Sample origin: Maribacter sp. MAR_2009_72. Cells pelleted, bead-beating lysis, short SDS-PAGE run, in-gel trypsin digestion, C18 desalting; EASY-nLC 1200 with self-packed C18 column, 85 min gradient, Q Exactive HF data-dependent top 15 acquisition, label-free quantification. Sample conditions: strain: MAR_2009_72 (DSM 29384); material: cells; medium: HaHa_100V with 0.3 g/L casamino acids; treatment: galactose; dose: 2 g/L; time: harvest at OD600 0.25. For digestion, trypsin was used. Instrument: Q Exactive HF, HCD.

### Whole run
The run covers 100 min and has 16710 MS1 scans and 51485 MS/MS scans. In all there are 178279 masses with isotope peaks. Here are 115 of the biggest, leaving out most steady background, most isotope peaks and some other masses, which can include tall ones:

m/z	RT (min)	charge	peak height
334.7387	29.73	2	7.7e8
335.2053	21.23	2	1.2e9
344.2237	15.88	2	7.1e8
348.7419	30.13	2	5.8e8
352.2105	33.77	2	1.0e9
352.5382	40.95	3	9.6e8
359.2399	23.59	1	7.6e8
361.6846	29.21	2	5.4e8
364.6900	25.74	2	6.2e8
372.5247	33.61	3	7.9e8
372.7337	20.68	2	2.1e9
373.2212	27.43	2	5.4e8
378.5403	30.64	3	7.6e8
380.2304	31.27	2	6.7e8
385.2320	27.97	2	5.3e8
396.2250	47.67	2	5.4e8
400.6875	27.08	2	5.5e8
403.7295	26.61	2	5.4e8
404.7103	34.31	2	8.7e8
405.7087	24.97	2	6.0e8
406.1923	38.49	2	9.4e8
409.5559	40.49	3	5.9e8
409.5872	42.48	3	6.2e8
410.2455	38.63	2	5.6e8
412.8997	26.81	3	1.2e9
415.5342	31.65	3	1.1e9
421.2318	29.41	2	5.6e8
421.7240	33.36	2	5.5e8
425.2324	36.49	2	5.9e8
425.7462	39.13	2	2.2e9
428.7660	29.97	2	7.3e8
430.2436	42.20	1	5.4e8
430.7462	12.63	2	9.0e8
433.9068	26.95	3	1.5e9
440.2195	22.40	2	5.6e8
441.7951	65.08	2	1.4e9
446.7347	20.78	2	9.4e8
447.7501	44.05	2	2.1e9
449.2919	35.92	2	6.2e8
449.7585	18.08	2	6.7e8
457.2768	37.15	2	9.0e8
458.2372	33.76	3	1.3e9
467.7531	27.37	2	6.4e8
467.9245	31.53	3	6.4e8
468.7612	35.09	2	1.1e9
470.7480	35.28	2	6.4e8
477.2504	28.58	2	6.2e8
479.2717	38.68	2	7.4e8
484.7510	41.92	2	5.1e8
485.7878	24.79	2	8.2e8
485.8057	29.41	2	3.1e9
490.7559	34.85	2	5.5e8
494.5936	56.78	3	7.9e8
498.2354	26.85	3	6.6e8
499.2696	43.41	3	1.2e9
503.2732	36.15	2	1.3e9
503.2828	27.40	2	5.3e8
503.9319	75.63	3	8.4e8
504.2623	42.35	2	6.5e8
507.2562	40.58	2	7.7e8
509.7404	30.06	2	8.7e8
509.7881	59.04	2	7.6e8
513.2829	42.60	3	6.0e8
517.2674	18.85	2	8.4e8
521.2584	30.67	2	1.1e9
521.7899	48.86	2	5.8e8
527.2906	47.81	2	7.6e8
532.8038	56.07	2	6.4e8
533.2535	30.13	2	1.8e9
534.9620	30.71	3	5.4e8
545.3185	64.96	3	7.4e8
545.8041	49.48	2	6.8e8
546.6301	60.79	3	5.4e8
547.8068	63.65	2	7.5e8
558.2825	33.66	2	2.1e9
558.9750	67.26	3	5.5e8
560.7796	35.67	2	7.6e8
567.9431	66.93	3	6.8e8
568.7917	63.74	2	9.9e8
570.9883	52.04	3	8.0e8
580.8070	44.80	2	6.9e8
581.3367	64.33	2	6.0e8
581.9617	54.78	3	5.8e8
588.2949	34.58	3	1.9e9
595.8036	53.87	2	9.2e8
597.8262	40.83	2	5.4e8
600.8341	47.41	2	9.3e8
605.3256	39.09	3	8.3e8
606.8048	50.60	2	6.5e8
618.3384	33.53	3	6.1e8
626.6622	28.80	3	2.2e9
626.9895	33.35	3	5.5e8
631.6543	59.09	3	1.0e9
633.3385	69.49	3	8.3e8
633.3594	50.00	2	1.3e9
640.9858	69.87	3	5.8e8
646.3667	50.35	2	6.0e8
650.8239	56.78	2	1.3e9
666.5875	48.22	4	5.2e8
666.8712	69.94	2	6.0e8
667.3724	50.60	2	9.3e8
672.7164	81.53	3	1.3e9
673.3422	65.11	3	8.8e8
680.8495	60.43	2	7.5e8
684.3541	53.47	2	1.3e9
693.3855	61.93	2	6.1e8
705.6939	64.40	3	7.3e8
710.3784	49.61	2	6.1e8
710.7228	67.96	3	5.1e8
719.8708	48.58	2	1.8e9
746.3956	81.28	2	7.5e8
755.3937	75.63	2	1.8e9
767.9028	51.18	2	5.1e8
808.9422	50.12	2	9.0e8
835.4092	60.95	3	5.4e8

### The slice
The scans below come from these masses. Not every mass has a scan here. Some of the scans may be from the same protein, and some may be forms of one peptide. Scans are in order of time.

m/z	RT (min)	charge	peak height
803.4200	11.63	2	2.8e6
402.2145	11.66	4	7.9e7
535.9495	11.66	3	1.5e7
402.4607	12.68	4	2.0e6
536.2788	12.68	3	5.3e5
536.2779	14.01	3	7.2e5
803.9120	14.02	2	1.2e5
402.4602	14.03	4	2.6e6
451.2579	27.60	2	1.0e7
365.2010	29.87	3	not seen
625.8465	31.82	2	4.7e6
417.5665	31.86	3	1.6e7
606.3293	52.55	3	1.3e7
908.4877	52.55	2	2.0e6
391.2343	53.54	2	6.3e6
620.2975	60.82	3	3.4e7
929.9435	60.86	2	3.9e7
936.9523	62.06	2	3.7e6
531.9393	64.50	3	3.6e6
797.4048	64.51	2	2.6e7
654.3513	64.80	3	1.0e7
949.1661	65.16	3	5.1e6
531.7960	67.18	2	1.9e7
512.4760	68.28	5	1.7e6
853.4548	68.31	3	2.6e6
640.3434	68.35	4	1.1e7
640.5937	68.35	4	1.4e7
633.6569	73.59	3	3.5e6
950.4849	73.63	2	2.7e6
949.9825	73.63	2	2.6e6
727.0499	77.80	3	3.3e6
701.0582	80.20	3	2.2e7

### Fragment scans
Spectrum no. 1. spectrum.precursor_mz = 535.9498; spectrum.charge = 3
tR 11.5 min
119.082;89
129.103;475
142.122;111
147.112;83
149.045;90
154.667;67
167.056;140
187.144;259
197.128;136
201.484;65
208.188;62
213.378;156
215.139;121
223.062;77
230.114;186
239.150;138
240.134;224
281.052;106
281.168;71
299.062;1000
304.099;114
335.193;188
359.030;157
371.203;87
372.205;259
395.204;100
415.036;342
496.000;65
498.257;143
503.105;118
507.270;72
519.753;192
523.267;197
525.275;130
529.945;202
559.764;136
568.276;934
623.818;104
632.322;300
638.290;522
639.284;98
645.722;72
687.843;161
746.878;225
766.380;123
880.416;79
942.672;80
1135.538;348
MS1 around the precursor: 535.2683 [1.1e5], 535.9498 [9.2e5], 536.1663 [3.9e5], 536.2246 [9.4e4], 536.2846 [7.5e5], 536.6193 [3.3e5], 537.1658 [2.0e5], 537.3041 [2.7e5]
Annotated peaks: y10^2 (568.28), y5 (638.29), y10 (1135.54), y11^2 (632.32), a2 (187.14), y13^2 (746.88), parent-H2O^3 (529.95), y4 (523.27), y9^2 (519.75), int. TQ (230.11), b12^2 (687.84), y13^3 (498.26), b2-H2O (197.13), y10-NH3^2 (559.76), y6 (766.38), b2 (215.14), y11-NH3^2 (623.82), y3 (395.20), y7 (880.42)
Candidate peptides: {"LTQKPSANKDQYGR": "firm"}

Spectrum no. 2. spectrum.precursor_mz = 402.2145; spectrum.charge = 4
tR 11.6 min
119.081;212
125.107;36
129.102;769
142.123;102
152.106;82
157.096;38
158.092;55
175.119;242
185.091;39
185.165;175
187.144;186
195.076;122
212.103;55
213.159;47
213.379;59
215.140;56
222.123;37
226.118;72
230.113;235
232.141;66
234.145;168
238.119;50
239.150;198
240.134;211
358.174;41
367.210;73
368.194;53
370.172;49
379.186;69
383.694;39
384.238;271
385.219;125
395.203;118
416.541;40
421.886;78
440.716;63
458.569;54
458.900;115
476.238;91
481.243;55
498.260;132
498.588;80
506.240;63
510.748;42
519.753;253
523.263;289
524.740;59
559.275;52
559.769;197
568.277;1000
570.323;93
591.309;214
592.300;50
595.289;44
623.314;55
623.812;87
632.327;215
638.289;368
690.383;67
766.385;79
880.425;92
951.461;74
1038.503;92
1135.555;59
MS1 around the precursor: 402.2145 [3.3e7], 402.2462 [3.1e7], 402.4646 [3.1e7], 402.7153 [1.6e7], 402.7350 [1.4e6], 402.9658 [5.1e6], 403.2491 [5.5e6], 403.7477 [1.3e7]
Same neutral mass as scan 1, at another charge and at about the same time. Shared peaks include scan 1's y5, y6, y7, y9^2, y10, y10^2, y11^2 and y13^3.
Annotated peaks: y10^2 (568.28), y5 (638.29), y4 (523.26), y9^2 (519.75), y1 (175.12), int. TQ (230.11), y11^2 (632.33), y10-NH3^2 (559.77), a2 (187.14), y13^3 (498.26), y3 (395.20), b12^3 (458.90), y7 (880.43), y9 (1038.50), y8^2 (476.24), y11-NH3^2 (623.81), y6 (766.39), y11^3 (421.89), y8 (951.46), y10^3 (379.19), y2 (232.14), y4-NH3 (506.24), y7^2 (440.72), y10 (1135.56), b2 (215.14), int. TQ-H2O (212.10), y1-NH3 (158.09), y11-H2O^2 (623.31), y10-H2O^2 (559.28), int. PSAN (370.17), y9-H2O^2 (510.75), int. NKD (358.17), int. PS (185.09), y6^2 (383.69), int. PS-CO (157.10)
Candidate peptides: {"LTQKPSANKDQYGR": "firm"}

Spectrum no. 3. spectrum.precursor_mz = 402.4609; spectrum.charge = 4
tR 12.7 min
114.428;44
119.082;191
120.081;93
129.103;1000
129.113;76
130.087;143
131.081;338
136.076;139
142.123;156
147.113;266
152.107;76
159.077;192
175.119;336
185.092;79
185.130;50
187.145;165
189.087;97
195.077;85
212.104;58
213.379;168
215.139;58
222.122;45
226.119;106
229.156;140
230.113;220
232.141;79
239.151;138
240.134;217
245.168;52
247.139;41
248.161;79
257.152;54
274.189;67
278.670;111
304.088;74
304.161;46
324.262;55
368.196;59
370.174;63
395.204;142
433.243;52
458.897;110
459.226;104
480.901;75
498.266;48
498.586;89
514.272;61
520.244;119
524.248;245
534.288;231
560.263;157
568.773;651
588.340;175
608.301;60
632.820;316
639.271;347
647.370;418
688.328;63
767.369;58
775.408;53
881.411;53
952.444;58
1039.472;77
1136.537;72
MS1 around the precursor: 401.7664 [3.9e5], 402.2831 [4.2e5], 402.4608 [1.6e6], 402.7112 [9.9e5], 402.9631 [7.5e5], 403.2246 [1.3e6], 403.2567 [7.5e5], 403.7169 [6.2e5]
Compared with scan 2, this peptide measures about 0.99 Da heavier. Shared peaks include scan 2's b2, y1, y2 and y3. Shifted by that mass, divided by the ion's charge: scan 2's b12^3 to 459.23, y4 to 524.25, y5 to 639.27, y6 to 767.37, y7 to 881.41.
Annotated peaks: y10^2 (568.77), y5 (639.27), y1 (175.12), y11^2 (632.82), y4 (524.25), a2 (187.15), y10-NH3^2 (560.26), y3 (395.20), immonium Y (136.08), y9^2 (520.24), b12^3 (459.23), y13^3 (498.59), y2 (232.14), y9 (1039.47), immonium R (129.11), y10 (1136.54), y12-NH3^2 (688.33), int. PSAN (370.17), y8 (952.44), b2 (215.14), y6 (767.37), y7 (881.41), int. PSANK (498.27)
Candidate peptides: {"LTQKPSANKDQ[Deamidated]YGR": "firm"}

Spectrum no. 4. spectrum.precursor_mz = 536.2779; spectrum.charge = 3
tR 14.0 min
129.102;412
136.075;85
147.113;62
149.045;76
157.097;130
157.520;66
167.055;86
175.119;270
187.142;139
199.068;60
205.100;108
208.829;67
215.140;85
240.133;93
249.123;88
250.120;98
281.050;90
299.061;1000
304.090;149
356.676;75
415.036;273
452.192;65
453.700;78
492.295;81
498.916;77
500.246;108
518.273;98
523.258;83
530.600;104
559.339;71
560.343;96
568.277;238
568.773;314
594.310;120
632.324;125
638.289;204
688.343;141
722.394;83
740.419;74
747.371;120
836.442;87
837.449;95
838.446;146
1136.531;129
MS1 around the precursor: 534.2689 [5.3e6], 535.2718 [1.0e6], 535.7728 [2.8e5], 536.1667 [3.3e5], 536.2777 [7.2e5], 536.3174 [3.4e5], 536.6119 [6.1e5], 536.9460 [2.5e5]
The same neutral mass as scan 3, in a different charge state. A modification may sit on another residue here, which would move the fragments between the two sites. Shared peaks include scan 3's b2, y1, y10 and y10^2.
Annotated peaks: y10^2 (568.77), y1 (175.12), y5 (638.29), b12^2 (688.34), a2 (187.14), y10 (1136.53), y13^2 (747.37), parent-NH3^3 (530.60), immonium Y (136.08), b2 (215.14), y4 (523.26)
Candidate peptides: {"LTQKPSAN[Deamidated]KDQYGR": "tentative", "LTQ[Deamidated]KPSANKDQYGR": "speculative"}
Localization is not certain.

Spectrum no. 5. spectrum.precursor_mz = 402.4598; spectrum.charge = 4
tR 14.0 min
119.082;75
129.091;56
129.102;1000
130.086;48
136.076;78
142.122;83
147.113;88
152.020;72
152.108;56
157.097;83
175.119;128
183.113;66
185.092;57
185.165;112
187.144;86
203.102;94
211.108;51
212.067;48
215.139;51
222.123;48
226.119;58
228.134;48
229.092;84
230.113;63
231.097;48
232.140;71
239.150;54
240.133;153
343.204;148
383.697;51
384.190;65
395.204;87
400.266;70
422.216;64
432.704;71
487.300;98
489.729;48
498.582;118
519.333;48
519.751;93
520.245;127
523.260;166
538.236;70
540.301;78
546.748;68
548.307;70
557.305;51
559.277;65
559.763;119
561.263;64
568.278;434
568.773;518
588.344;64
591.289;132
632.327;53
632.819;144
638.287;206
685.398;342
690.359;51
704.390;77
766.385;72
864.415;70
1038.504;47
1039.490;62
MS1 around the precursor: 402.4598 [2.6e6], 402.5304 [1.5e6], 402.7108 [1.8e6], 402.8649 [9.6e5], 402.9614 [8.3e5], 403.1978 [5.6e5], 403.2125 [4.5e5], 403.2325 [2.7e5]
Same precursor as scan 3. A modification may sit on another residue here, which would move the fragments between the two sites. The peaks in common include that scan's y1, y2, y3, y9, y9^2, y10^2, y11^2 and y13^3.
Annotated peaks: y10^2 (568.77), y5 (638.29), y4 (523.26), b3 (343.20), y11^2 (632.82), y1 (175.12), y9^2 (520.25), y10-H2O^2 (559.76), y13^3 (498.58), y3 (395.20), a2 (187.14), immonium Y (136.08), y6 (766.39), y7-NH3^2 (432.70), y2 (232.14), y11^3 (422.22), y9 (1039.49), b2 (215.14), y6^2 (383.70)
Candidate peptides: {"LTQKPSAN[Deamidated]KDQYGR": "good", "LTQ[Deamidated]KPSANKDQYGR": "speculative"}
Localization is not certain.

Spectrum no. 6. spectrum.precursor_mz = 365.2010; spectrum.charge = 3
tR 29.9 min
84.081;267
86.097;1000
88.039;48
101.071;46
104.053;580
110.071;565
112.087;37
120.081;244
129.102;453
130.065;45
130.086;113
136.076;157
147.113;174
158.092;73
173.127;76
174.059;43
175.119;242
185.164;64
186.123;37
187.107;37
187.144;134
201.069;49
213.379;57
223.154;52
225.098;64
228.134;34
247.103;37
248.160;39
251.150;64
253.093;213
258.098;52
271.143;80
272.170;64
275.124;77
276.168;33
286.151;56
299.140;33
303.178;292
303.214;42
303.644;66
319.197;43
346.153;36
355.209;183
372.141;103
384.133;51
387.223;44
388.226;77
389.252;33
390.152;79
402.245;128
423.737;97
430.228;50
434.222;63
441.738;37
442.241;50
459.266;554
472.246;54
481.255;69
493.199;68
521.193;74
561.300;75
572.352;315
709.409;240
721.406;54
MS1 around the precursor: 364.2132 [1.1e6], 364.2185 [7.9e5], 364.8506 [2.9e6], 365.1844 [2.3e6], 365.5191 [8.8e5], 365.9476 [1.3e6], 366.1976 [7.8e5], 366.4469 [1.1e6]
Annotated peaks: immonium L/I (86.10), y1-H2O (129.10), immonium K-NH3 (84.08), immonium F (120.08), y1 (147.11), y1-NH3 (130.09), b5 (561.30), y4 (434.22), immonium D (88.04), y3 (319.20), y2 (248.16), b3-H2O^2 (186.12), b2 (276.17), b3 (389.25)
Candidate peptides: {"KFLGDVDATK": "good"}

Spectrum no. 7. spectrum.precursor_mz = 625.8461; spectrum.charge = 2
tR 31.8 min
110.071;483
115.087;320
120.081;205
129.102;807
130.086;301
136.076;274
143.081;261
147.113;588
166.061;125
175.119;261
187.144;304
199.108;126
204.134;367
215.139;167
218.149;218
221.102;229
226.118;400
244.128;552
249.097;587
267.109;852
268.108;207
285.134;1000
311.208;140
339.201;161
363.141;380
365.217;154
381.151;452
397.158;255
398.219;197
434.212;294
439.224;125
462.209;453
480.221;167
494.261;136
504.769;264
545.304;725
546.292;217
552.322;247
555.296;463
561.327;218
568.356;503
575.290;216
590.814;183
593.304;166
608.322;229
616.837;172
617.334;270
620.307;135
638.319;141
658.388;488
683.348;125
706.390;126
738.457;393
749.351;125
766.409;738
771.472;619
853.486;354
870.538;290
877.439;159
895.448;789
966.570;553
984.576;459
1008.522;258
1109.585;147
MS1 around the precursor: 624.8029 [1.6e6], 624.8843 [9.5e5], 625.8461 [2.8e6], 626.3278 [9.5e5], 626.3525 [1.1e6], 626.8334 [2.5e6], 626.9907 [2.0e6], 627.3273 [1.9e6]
Annotated peaks: b2 (267.11), y1-H2O (129.10), y6 (545.30), y8 (771.47), y1 (147.11), b2-H2O (249.10), y7 (658.39), immonium H (110.07), y10 (984.58), b4-H2O (462.21), b3 (381.15), b3-H2O (363.14), y2 (204.13), y1-NH3 (130.09), y9 (870.54), parent-NH3^2 (617.33), y11^2 (561.33), b5-H2O (575.29), parent-H2O^2 (616.84), b4 (480.22), b5 (593.30), b6 (706.39)
Candidate peptides: {"EHNVLIGGNIGK": "firm"}

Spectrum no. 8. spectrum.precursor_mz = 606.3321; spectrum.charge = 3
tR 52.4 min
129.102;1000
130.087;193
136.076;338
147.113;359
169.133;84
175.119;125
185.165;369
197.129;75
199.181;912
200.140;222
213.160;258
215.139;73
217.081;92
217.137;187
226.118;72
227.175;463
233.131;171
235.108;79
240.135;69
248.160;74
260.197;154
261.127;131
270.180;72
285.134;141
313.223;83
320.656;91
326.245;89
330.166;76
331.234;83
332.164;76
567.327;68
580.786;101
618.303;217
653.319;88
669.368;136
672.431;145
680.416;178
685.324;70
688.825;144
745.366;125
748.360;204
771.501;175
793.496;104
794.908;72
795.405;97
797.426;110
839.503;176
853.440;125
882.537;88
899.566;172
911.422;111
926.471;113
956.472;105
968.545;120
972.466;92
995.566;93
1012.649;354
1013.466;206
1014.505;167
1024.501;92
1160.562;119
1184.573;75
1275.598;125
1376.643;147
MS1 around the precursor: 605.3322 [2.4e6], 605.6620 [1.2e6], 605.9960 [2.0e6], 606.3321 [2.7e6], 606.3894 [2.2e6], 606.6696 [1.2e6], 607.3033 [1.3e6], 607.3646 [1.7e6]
Annotated peaks: y1-H2O (129.10), a2 (199.18), b2 (227.18), y1 (147.11), y1-NH3 (130.09), y2 (260.20), y12 (1376.64), y12^2 (688.83), y6 (669.37), y11 (1275.60), y13^2 (745.37), y10 (1160.56), y8 (926.47), y7 (797.43), y10^2 (580.79), y14^2+i (795.41), b3 (326.25), y3 (331.23), y3-H2O (313.22), int. LTD (330.17), y14^2 (794.91)
Candidate peptides: {"IIVLTDFSEQSNHALK picked at isotope +2": "firm"}

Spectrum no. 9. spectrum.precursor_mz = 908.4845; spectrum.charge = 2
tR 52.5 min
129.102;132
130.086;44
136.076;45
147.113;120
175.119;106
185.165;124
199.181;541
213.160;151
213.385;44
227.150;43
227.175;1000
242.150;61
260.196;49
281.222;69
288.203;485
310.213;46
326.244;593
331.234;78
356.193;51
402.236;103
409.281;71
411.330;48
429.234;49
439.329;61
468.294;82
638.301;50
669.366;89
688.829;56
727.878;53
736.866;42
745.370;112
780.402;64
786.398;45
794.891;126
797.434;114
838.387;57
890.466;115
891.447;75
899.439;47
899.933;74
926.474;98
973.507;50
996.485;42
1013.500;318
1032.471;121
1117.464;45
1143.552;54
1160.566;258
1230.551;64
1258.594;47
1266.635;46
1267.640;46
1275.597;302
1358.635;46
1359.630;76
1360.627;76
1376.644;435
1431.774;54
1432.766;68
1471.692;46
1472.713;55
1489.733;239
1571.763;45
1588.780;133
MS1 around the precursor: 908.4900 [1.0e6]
Annotated peaks: b2 (227.18), b3 (326.24), a2 (199.18), y12 (1376.64), y9 (1013.50), y11 (1275.60), y10 (1160.57), y13 (1489.73), int. IV (213.16), y14 (1588.78), y1-H2O (129.10), y14^2 (794.89), int. IV-CO (185.17), y1 (147.11), y7 (797.43), y13^2 (745.37), y8 (926.47), y6 (669.37), y4 (468.29), y3 (331.23), y12-NH3+i (1360.63), y12-NH3 (1359.63), y7-NH3 (780.40), b4 (439.33), y12^2 (688.83), y13-NH3 (1472.71), y10-NH3 (1143.55), y11^2 (638.30), y2 (260.20), int. VLTD (429.23), a4 (411.33), y12-H2O (1358.64), y14-NH3^2 (786.40), y14-NH3 (1571.76), y1-NH3 (130.09), y13-NH3^2 (736.87), y9-NH3 (996.49)
Candidate peptides: {"IIVLTDFSEQSNHALK picked at isotope +1": "firm"}

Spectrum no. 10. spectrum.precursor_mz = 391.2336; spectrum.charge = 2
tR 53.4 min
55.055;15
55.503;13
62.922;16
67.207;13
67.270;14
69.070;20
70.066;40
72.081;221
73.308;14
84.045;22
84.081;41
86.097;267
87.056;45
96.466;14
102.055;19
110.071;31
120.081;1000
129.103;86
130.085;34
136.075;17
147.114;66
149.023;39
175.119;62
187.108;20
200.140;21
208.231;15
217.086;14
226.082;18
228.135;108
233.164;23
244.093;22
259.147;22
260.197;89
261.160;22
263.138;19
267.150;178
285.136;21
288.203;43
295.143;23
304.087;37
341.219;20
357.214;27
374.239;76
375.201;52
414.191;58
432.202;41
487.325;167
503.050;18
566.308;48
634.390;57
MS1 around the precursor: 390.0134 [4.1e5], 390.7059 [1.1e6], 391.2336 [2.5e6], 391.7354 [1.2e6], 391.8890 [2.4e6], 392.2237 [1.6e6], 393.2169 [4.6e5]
Annotated peaks: immonium F (120.08), immonium L/I (86.10), a2 (267.15), y5 (487.33), int. GGL (228.14), y2 (260.20), y1-H2O (129.10), y1 (147.11), y6 (634.39), int. FGGL (375.20), immonium K-NH3 (84.08), y1-NH3 (130.09), b2 (295.14), int. GGLL (341.22)
Candidate peptides: {"FFGGLLK": "tentative"}

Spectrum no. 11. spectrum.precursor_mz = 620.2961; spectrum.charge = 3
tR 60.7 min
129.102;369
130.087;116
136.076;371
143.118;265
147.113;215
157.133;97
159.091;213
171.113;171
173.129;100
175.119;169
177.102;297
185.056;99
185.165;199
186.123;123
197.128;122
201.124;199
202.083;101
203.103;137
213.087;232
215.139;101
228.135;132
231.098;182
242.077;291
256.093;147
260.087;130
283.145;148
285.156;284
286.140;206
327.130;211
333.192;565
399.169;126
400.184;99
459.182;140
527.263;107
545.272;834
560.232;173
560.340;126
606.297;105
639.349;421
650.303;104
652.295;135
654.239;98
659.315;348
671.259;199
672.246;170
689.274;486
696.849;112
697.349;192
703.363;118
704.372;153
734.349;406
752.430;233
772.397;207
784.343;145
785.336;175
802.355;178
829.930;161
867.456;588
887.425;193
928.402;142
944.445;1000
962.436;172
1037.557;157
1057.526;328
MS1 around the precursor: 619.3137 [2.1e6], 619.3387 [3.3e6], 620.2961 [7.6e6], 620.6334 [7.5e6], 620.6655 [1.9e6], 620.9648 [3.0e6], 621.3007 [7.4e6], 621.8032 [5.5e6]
Annotated peaks: y8 (944.45), y4 (545.27), y2 (333.19), b6 (689.27), y1-H2O (129.10), y5 (659.32), y9 (1057.53), int. LG-CO (143.12), b2-H2O (213.09), y1 (147.11), immonium W (159.09), int. NPD (327.13), y6 (772.40), int. LGD (286.14), b6-H2O (671.26), y7 (887.43), b2 (231.10), b7 (802.36), b7-NH3 (785.34), b5 (560.23), int. LG (171.11), b6-NH3 (672.25), b7-H2O (784.34), int. ESNQ (459.18), a2 (203.10), int. IN (228.14), int. PDW (399.17), y1-NH3 (130.09), y4-H2O (527.26), int. SN (202.08), int. GDIN (400.18)
Candidate peptides: {"TESNQEILGDINPDWK": "firm"}
Probable co-eluting peptide: DSGLDISYTLR, 2+, precursor 620.31. Ions: y1 (175.12), b3 (260.09), y5 (639.35), y6 (752.43), y7 (867.46), y9 (1037.56)

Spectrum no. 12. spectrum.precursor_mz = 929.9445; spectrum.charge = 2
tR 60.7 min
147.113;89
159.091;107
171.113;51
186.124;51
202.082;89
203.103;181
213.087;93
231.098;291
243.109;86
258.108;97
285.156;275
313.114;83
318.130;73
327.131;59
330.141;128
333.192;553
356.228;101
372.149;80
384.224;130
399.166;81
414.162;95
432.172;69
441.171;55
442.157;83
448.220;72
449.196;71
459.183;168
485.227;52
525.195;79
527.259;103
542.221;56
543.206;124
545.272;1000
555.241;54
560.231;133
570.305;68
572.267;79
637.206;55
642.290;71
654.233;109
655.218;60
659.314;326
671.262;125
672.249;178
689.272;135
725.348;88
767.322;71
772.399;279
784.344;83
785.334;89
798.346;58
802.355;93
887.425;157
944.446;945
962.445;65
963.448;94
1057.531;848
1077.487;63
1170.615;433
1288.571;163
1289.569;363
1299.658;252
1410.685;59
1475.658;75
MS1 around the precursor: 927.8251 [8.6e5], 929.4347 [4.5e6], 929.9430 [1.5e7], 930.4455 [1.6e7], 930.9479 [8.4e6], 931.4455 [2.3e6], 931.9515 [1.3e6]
Same neutral mass as scan 11, at another charge and at about the same time. The peaks in common include that scan's y1, y2, y4, y5, y6, y7, y8 and y9.
Annotated peaks: y4 (545.27), y8 (944.45), y9 (1057.53), y2 (333.19), y10 (1170.62), y5 (659.31), b2 (231.10), y6 (772.40), y11 (1299.66), a2 (203.10), b6-NH3 (672.25), int. ESNQ (459.18), y7 (887.43), b6 (689.27), b5 (560.23), int. SNQ (330.14), b6-H2O (671.26), b5-NH3 (543.21), immonium W (159.09), y4-H2O (527.26), int. QE (258.11), b4-H2O (414.16), b2-H2O (213.09), b7 (802.36), b7-NH3 (785.33), y1 (147.11), int. SN (202.08), int. NQ (243.11), b7-H2O (784.34), int. PDW (399.17), int. NQE (372.15), b3 (318.13), y3 (448.22), y5-NH3 (642.29), b4 (432.17), int. NPD (327.13), y12-NH3 (1410.69), b5-H2O (542.22)
Candidate peptides: {"TESNQEILGDINPDWK": "firm"}
Probable co-eluting peptide: GINVWPDNPMGAGAEAMK, 2+, precursor 929.43. Ions: b2 (171.11), b3 (285.16), b4 (384.22), b5 (570.31), y10 (962.45), y13 (1288.57)

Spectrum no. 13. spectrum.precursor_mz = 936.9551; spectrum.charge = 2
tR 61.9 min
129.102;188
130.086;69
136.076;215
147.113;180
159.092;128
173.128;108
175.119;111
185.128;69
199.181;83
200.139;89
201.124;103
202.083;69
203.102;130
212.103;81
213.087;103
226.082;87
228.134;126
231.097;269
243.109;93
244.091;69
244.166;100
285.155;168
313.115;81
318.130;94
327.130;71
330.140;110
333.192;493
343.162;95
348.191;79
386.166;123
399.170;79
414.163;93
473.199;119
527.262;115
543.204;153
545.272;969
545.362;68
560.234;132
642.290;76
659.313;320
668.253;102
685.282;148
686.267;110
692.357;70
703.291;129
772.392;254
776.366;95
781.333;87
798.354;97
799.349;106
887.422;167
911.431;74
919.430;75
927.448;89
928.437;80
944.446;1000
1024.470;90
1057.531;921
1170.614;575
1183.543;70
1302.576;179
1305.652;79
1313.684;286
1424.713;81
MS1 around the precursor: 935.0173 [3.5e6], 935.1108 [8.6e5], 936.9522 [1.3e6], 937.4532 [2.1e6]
Relative to scan 12, the neutral mass is about 14.02 Da heavier. The peaks in common include that scan's y2, y4, y5, y6, y7, y8, y9 and y10. Shifted by that mass: that scan's b6 to 703.29, y11 to 1313.68.
Annotated peaks: y8 (944.45), y4 (545.27), y9 (1057.53), y10 (1170.61), y2 (333.19), y5 (659.31), y11 (1313.68), b2 (231.10), y6 (772.39), y1-H2O (129.10), y1 (147.11), y7 (887.42), b5-NH3 (543.20), b6-H2O (685.28), b5 (560.23), a2 (203.10), b6 (703.29), immonium W (159.09), int. IN (228.13), int. NQE[Methyl] (386.17), int. SNQE[Methyl] (473.20), y4-H2O (527.26), int. SNQ (330.14), b6-NH3 (686.27), b7-NH3 (799.35), b2-H2O (213.09), b7-H2O (798.35), int. DIN (343.16), b3 (318.13), int. NQ (243.11), b4-H2O (414.16), int. IN-CO (200.14), int. NP (212.10), y12-NH3 (1424.71), parent-NH3^2 (928.44), y5-NH3 (642.29), int. NPD (327.13), y1-NH3 (130.09), int. SN (202.08)
Candidate peptides: {"TESNQE[Methyl]ILGDINPDWK": "good"}

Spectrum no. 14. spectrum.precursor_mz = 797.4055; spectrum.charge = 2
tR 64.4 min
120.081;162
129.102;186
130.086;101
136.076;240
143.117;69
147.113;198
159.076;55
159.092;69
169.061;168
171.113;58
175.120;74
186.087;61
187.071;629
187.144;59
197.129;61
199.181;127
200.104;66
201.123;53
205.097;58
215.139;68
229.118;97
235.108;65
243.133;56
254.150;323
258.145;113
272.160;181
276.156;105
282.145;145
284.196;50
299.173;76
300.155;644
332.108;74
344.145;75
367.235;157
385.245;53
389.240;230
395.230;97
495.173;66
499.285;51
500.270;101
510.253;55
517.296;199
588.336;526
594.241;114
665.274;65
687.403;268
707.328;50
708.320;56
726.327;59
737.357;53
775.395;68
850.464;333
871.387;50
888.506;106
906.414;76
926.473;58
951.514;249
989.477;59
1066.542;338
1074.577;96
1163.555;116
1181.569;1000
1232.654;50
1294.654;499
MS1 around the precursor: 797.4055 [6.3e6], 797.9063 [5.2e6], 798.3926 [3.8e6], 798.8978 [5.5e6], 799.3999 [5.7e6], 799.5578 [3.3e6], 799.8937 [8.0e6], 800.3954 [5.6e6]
Annotated peaks: y10 (1181.57), b3 (300.16), b2 (187.07), y5 (588.34), y11 (1294.65), y9 (1066.54), y7 (850.46), y6 (687.40), y8 (951.51), immonium Y (136.08), y3 (389.24), y4 (517.30), y1 (147.11), y1-H2O (129.10), a3 (272.16), b2-H2O (169.06), b3-H2O (282.15), y10-H2O (1163.56), y2-H2O (258.15), y2 (276.16), y4-NH3 (500.27), y1-NH3 (130.09), b4-H2O (395.23), int. ID (229.12), int. VAQ (299.17), int. IDD (344.15), int. DDT (332.11), int. GI-CO (143.12), int. LE-CO (215.14), int. DDTY (495.17), int. AQ (200.10), b7-H2O (726.33), int. GI (171.11), int. LE (243.13), a2 (159.08), b5-H2O (510.25), int. ID-CO (201.12), y4-H2O (499.29), int. GII (284.20)
Candidate peptides: {"EGIIDDTYVAQLEK": "firm"}

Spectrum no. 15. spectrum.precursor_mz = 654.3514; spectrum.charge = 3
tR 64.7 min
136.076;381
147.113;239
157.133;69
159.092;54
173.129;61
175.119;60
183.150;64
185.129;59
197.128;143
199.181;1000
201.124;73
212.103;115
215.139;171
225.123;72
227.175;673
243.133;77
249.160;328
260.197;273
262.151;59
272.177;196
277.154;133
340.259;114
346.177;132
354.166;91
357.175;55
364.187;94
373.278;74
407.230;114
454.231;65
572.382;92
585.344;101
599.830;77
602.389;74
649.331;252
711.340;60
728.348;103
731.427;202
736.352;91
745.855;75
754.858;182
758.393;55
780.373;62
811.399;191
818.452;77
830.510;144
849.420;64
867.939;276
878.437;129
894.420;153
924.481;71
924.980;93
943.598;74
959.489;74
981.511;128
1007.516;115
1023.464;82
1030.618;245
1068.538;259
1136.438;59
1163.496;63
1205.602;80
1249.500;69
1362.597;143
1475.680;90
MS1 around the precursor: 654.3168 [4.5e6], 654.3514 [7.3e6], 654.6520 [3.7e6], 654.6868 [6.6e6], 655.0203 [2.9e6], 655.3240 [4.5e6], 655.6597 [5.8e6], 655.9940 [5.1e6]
Annotated peaks: a2 (199.18), b2 (227.18), immonium Y (136.08), y15^2 (867.94), y2 (260.20), y9 (1068.54), y1 (147.11), y14^2 (811.40), y13^2 (754.86), y8 (981.51), b3 (340.26), y16^2+i (924.98), y5 (572.38), y10 (1205.60), y7 (818.45), y13-H2O^2 (745.86), y3 (373.28), int. LS (201.12), y16^2 (924.48), int. AI-CO (157.13), int. LS-CO (173.13), y12^2 (711.34), int. AI (185.13)
Candidate peptides: {"ILLLSDTHSYMDQAILK": "firm"}

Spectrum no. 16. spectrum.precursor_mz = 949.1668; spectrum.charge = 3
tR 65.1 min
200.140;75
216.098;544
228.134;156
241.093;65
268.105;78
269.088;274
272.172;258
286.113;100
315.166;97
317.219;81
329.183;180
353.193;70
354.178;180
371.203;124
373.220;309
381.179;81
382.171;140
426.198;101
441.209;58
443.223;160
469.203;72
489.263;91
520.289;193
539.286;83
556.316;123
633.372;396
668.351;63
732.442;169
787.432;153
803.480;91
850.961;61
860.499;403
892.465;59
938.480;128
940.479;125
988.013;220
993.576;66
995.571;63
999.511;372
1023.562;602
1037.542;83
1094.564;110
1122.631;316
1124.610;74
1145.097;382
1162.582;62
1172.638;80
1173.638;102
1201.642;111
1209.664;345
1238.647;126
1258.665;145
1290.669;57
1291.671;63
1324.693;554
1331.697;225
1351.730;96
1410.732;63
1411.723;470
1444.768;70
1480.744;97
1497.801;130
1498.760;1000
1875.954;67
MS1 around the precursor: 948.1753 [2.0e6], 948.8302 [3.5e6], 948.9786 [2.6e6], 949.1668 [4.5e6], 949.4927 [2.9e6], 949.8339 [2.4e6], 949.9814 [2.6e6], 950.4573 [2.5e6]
Annotated peaks: b2 (216.10), y22^2 (1145.10), y10 (999.51), y13 (1331.70), y19^2 (988.01), b3 (329.18), b4 (443.22), y8 (787.43), y24^2 (1258.67), y18^2 (938.48), b5 (556.32), y23^2 (1201.64), y21^2 (1094.56), b4-NH3 (426.20), int. TNV (315.17), y5 (489.26), b5-NH3 (539.29), y20^2 (1037.54), y3 (317.22), y14 (1444.77), y18 (1875.95)
Candidate peptides: {"TNLNITNVVSTDQIGKFPDANIGDAVK picked at isotope +1": "firm"}

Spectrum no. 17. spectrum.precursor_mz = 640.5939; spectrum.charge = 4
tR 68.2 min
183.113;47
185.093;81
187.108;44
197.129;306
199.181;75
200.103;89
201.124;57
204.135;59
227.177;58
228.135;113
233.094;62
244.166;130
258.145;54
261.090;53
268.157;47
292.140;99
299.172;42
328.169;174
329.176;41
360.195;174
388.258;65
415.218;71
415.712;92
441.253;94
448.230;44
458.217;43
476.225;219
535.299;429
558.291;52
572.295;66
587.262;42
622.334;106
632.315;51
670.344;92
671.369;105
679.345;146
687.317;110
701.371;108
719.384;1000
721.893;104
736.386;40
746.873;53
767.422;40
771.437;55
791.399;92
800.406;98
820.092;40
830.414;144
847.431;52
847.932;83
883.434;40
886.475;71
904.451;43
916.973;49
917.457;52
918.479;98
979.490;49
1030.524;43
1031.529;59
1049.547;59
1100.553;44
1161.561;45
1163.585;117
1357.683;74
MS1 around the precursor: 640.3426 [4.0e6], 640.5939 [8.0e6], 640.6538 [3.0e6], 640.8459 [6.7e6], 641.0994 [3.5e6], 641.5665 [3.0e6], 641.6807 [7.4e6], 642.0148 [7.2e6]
Annotated peaks: y7 (719.38), y5 (535.30), int. PSPGH (476.23), int. PVM (328.17), y7^2 (360.20), y8-NH3 (830.41), y2 (244.17), int. PVMLMD (687.32), y7-H2O (701.37), y6 (622.33), int. PGH (292.14), y9 (918.48), int. IPVM (441.25), y8-NH3^2 (415.71), y8-H2O^2 (415.22), int. PVMLM (572.30), int. LSG (258.15), y5^2 (268.16)
Candidate peptides: {"GIPVMLMDLKGDLSGLAQPSPGHPK picked at isotope +1": "good"}

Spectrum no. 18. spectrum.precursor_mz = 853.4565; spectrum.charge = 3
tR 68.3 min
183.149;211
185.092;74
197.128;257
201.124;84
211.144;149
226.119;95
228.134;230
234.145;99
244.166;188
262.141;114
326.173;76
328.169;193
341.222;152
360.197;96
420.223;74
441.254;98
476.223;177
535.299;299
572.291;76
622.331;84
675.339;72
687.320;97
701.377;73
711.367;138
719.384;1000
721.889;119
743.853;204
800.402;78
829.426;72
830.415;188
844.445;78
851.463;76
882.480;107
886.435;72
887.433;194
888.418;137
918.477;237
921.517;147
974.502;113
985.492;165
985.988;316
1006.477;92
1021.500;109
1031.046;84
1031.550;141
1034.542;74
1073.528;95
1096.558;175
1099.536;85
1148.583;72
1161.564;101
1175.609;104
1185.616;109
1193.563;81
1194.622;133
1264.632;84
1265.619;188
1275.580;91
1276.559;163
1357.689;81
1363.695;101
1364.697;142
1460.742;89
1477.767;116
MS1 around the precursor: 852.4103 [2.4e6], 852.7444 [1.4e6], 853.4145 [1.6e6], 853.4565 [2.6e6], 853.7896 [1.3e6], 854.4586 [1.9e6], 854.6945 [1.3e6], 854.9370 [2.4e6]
Annotated peaks: y7 (719.38), y5 (535.30), y9 (918.48), int. PVM (328.17), y2 (244.17), y8-NH3 (830.42), int. PSPGH (476.22), y21^2 (1096.56), y10 (1031.55), y23^2 (1194.62), y19^2 (974.50), y23-H2O^2 (1185.62), y12 (1175.61), int. IPVM (441.25), int. PVMLMD (687.32), y7^2 (360.20), y15 (1460.74), y6 (622.33), y20^2 (1031.05), int. PVMLM (572.29), y17^2 (851.46), y7-H2O (701.38), y8-H2O (829.43)
Candidate peptides: {"GIPVMLMDLKGDLSGLAQPSPGHPK": "firm"}

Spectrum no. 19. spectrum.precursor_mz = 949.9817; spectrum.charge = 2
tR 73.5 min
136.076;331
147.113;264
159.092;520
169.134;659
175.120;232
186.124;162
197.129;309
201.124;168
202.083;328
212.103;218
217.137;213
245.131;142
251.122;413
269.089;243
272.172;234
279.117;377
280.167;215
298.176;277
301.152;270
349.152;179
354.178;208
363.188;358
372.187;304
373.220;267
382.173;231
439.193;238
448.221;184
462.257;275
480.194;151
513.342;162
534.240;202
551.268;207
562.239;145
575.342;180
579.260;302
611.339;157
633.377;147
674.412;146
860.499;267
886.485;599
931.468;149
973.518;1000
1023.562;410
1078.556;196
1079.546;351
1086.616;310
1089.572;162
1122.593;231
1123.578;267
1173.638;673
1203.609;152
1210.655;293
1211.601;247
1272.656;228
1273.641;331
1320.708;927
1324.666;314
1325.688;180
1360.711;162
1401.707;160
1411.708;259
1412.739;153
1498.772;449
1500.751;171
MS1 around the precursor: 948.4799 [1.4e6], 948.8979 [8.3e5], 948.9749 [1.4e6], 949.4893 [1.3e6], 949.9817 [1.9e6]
Annotated peaks: y9 (973.52), y12 (1320.71), y11 (1173.64), y8 (886.49), a2 (251.12), b2 (279.12), y3 (363.19), y10 (1086.62), b5 (579.26), int. ISP (298.18), y4 (462.26), int. SNV (301.15), y1 (147.11), int. ISP-H2O (280.17), a5 (551.27), int. FSNV (448.22), y5 (575.34), int. FSN (349.15), int. PDVIVS (611.34), b4 (480.19), y6 (674.41), b5-NH3 (562.24)
Candidate peptides: {"MFSNVFSISPDVIVSEK": "firm"}

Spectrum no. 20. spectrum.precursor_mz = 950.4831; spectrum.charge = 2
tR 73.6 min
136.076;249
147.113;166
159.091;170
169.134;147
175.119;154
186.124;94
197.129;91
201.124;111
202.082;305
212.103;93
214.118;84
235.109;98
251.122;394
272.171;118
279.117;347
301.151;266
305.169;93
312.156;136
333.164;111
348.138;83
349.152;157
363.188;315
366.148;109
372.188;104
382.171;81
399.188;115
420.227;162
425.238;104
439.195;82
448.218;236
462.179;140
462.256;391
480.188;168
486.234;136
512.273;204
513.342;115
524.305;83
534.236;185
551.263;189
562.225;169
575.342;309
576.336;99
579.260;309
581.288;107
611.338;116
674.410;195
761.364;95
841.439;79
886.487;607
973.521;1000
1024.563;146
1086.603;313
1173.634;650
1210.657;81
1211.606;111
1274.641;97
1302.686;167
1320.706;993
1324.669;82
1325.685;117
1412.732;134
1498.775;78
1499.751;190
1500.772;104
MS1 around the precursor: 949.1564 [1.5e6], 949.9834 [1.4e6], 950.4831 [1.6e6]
Annotated peaks: y9 (973.52), y12 (1320.71), y11 (1173.63), y8 (886.49), a2 (251.12), y4 (462.26), b2 (279.12), y3 (363.19), y10 (1086.60), b5 (579.26), y5 (575.34), int. SN (202.08), int. SNV (301.15), int. FSNV (448.22), y6 (674.41), a5 (551.26), b4 (480.19), y12-H2O (1302.69), y1 (147.11), int. FSN (349.15), b4-H2O (462.18), int. PDV (312.16), int. PDVIVS (611.34), int. SPDV (399.19), int. SI (201.12), b3 (366.15), int. PDVI (425.24), int. FS (235.11), int. NV-CO (186.12), int. NV (214.12), b3-H2O (348.14), int. PDVIV (524.31)
Candidate peptides: {"MFSNVFSISPDVIVSEK picked at isotope +1": "firm"}

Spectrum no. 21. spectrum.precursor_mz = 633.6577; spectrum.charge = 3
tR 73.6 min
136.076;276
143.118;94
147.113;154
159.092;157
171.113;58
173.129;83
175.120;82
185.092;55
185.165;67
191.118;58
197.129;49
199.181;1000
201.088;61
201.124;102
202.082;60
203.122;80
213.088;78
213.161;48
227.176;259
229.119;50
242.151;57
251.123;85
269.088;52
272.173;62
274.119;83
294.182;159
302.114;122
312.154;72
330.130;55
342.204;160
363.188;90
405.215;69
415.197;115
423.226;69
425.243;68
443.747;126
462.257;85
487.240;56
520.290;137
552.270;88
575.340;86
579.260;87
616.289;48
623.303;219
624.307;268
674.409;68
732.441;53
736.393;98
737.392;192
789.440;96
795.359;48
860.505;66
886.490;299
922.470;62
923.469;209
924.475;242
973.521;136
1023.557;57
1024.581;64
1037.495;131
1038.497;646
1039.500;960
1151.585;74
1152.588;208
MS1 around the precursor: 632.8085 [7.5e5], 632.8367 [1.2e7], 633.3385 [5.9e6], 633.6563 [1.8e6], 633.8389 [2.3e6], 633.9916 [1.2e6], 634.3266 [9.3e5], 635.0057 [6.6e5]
The same neutral mass as scan 19, in a different charge state and at about the same time. Shared peaks include that scan's b5, y1, y3, y4, y5, y6, y8 and y9.
Annotated peaks: y8 (886.49), y1 (147.11), y9 (973.52), y8^2 (443.75), y7 (789.44), y3 (363.19), b5 (579.26), y5 (575.34), y4 (462.26), a2 (251.12), y6 (674.41)
Candidate peptides: {"MFSNVFSISPDVIVSEK": "good"}
Probable co-eluting peptide: IIDWLAEEFK, 2+, precursor 632.34. Ions: b2 (227.18), y2 (294.18), b3 (342.20), y3 (423.23), y4 (552.27), y5 (623.30), y6 (736.39), y7 (922.47), y8 (1037.50)

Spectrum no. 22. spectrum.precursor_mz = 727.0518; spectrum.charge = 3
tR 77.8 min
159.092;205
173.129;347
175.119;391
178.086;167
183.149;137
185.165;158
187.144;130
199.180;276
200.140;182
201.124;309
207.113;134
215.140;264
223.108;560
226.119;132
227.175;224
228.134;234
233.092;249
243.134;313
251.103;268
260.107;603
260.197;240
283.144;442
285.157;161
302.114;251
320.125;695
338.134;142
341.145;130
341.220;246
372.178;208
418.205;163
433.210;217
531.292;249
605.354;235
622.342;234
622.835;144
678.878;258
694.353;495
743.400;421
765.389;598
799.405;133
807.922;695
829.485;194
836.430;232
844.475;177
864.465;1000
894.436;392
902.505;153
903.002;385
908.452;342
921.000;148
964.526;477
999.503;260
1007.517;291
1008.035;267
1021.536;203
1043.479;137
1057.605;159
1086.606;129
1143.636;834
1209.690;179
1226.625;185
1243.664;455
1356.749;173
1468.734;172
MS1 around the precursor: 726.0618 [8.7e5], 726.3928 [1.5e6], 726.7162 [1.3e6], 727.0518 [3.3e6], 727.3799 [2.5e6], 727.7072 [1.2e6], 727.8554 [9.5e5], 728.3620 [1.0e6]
Annotated peaks: y15^2 (864.47), b3-H2O (320.13), y14^2 (807.92), a2 (223.11), y17^2 (964.53), y11 (1243.66), y13^2 (743.40), b16-H2O^2 (894.44), int. SI-CO (173.13), int. IE (243.13), int. SI (201.12), b18-H2O^2 (1007.52), int. II-CO (199.18), b2 (251.10), y18^2 (1008.04), int. IE-CO (215.14), y12^2 (678.88), b2-H2O (233.09), y2 (260.20), y11^2 (622.34), int. II (227.18), b4-H2O (433.21), int. IEE (372.18), y11-NH3 (1226.63), y12 (1356.75), y9 (1057.61), y16^2 (921.00), b3 (338.13), y14-NH3^2 (799.41), y3^2 (187.14)
Candidate peptides: {"YSSIIEEIGENVEREGLIK picked at isotope +1": "firm"}

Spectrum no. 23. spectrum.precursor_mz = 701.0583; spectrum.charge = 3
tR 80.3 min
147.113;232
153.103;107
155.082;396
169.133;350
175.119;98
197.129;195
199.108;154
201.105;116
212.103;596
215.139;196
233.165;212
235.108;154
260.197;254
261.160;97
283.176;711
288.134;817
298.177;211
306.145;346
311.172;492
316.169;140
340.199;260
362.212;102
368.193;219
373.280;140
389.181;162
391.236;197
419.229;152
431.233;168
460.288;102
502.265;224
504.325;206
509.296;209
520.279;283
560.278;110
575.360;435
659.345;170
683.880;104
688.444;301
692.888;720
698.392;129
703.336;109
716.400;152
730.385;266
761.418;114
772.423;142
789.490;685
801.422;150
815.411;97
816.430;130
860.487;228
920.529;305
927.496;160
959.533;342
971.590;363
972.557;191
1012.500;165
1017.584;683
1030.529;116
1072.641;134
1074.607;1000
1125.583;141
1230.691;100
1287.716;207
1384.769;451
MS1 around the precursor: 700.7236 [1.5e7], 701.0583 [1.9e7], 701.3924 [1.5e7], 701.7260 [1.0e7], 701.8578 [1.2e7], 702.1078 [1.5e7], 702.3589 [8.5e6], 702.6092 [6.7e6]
Annotated peaks: y10 (1074.61), b3-H2O (288.13), y14^2 (692.89), y7 (789.49), y9 (1017.58), int. PGG (212.10), int. VPGG (311.17), y14 (1384.77), y5 (575.36), int. PG (155.08), int. PV-CO (169.13), b3 (306.15), y8 (920.53), y6 (688.44), b5 (520.28), y2 (260.20), y1 (147.11), b5-H2O (502.27), int. PGGVG (368.19), int. FI-CO (233.17), int. TPV (298.18), y9^2 (509.30), y13 (1287.72), y4 (504.33), a4 (391.24), int. IT (215.14), int. PV (197.13), b10 (927.50), int. TP (199.11), int. SF (235.11), b4 (419.23), b7 (716.40), y3 (373.28), int. IAM (316.17), b7-H2O (698.39), y14-H2O^2 (683.88), y12 (1230.69), int. FI (261.16)
Candidate peptides: {"ASFITPVPGGVGPMTIAMLLK picked at isotope +1": "firm"}

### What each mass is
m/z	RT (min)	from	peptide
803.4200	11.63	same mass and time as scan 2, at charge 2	LTQKPSANKDQYGR
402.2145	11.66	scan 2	LTQKPSANKDQYGR
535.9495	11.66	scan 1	LTQKPSANKDQYGR
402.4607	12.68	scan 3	LTQKPSANKDQ[Deamidated]YGR
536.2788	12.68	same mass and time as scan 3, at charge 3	LTQKPSANKDQ[Deamidated]YGR
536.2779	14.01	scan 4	LTQKPSAN[Deamidated]KDQYGR (site uncertain)
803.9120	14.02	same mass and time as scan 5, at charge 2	LTQKPSAN[Deamidated]KDQYGR (site uncertain)
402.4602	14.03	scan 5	LTQKPSAN[Deamidated]KDQYGR (site uncertain)
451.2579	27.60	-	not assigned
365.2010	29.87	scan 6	KFLGDVDATK
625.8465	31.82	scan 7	EHNVLIGGNIGK
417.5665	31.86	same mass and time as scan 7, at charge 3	EHNVLIGGNIGK
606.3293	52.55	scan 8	IIVLTDFSEQSNHALK picked at isotope +2
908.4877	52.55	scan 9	IIVLTDFSEQSNHALK picked at isotope +1
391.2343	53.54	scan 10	FFGGLLK (uncertain)
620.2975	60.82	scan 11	TESNQEILGDINPDWK
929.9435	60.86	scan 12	TESNQEILGDINPDWK
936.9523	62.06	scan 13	TESNQE[Methyl]ILGDINPDWK
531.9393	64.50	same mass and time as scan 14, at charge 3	EGIIDDTYVAQLEK
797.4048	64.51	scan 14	EGIIDDTYVAQLEK
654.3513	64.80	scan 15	ILLLSDTHSYMDQAILK
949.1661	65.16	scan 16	TNLNITNVVSTDQIGKFPDANIGDAVK picked at isotope +1
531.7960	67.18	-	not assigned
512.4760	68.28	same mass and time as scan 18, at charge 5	GIPVMLMDLKGDLSGLAQPSPGHPK
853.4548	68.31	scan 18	GIPVMLMDLKGDLSGLAQPSPGHPK
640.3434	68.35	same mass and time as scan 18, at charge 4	GIPVMLMDLKGDLSGLAQPSPGHPK
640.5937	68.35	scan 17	GIPVMLMDLKGDLSGLAQPSPGHPK picked at isotope +1
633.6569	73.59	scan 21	MFSNVFSISPDVIVSEK
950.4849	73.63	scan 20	MFSNVFSISPDVIVSEK picked at isotope +1
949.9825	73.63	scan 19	MFSNVFSISPDVIVSEK
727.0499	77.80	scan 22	YSSIIEEIGENVEREGLIK picked at isotope +1
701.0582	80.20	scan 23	ASFITPVPGGVGPMTIAMLLK picked at isotope +1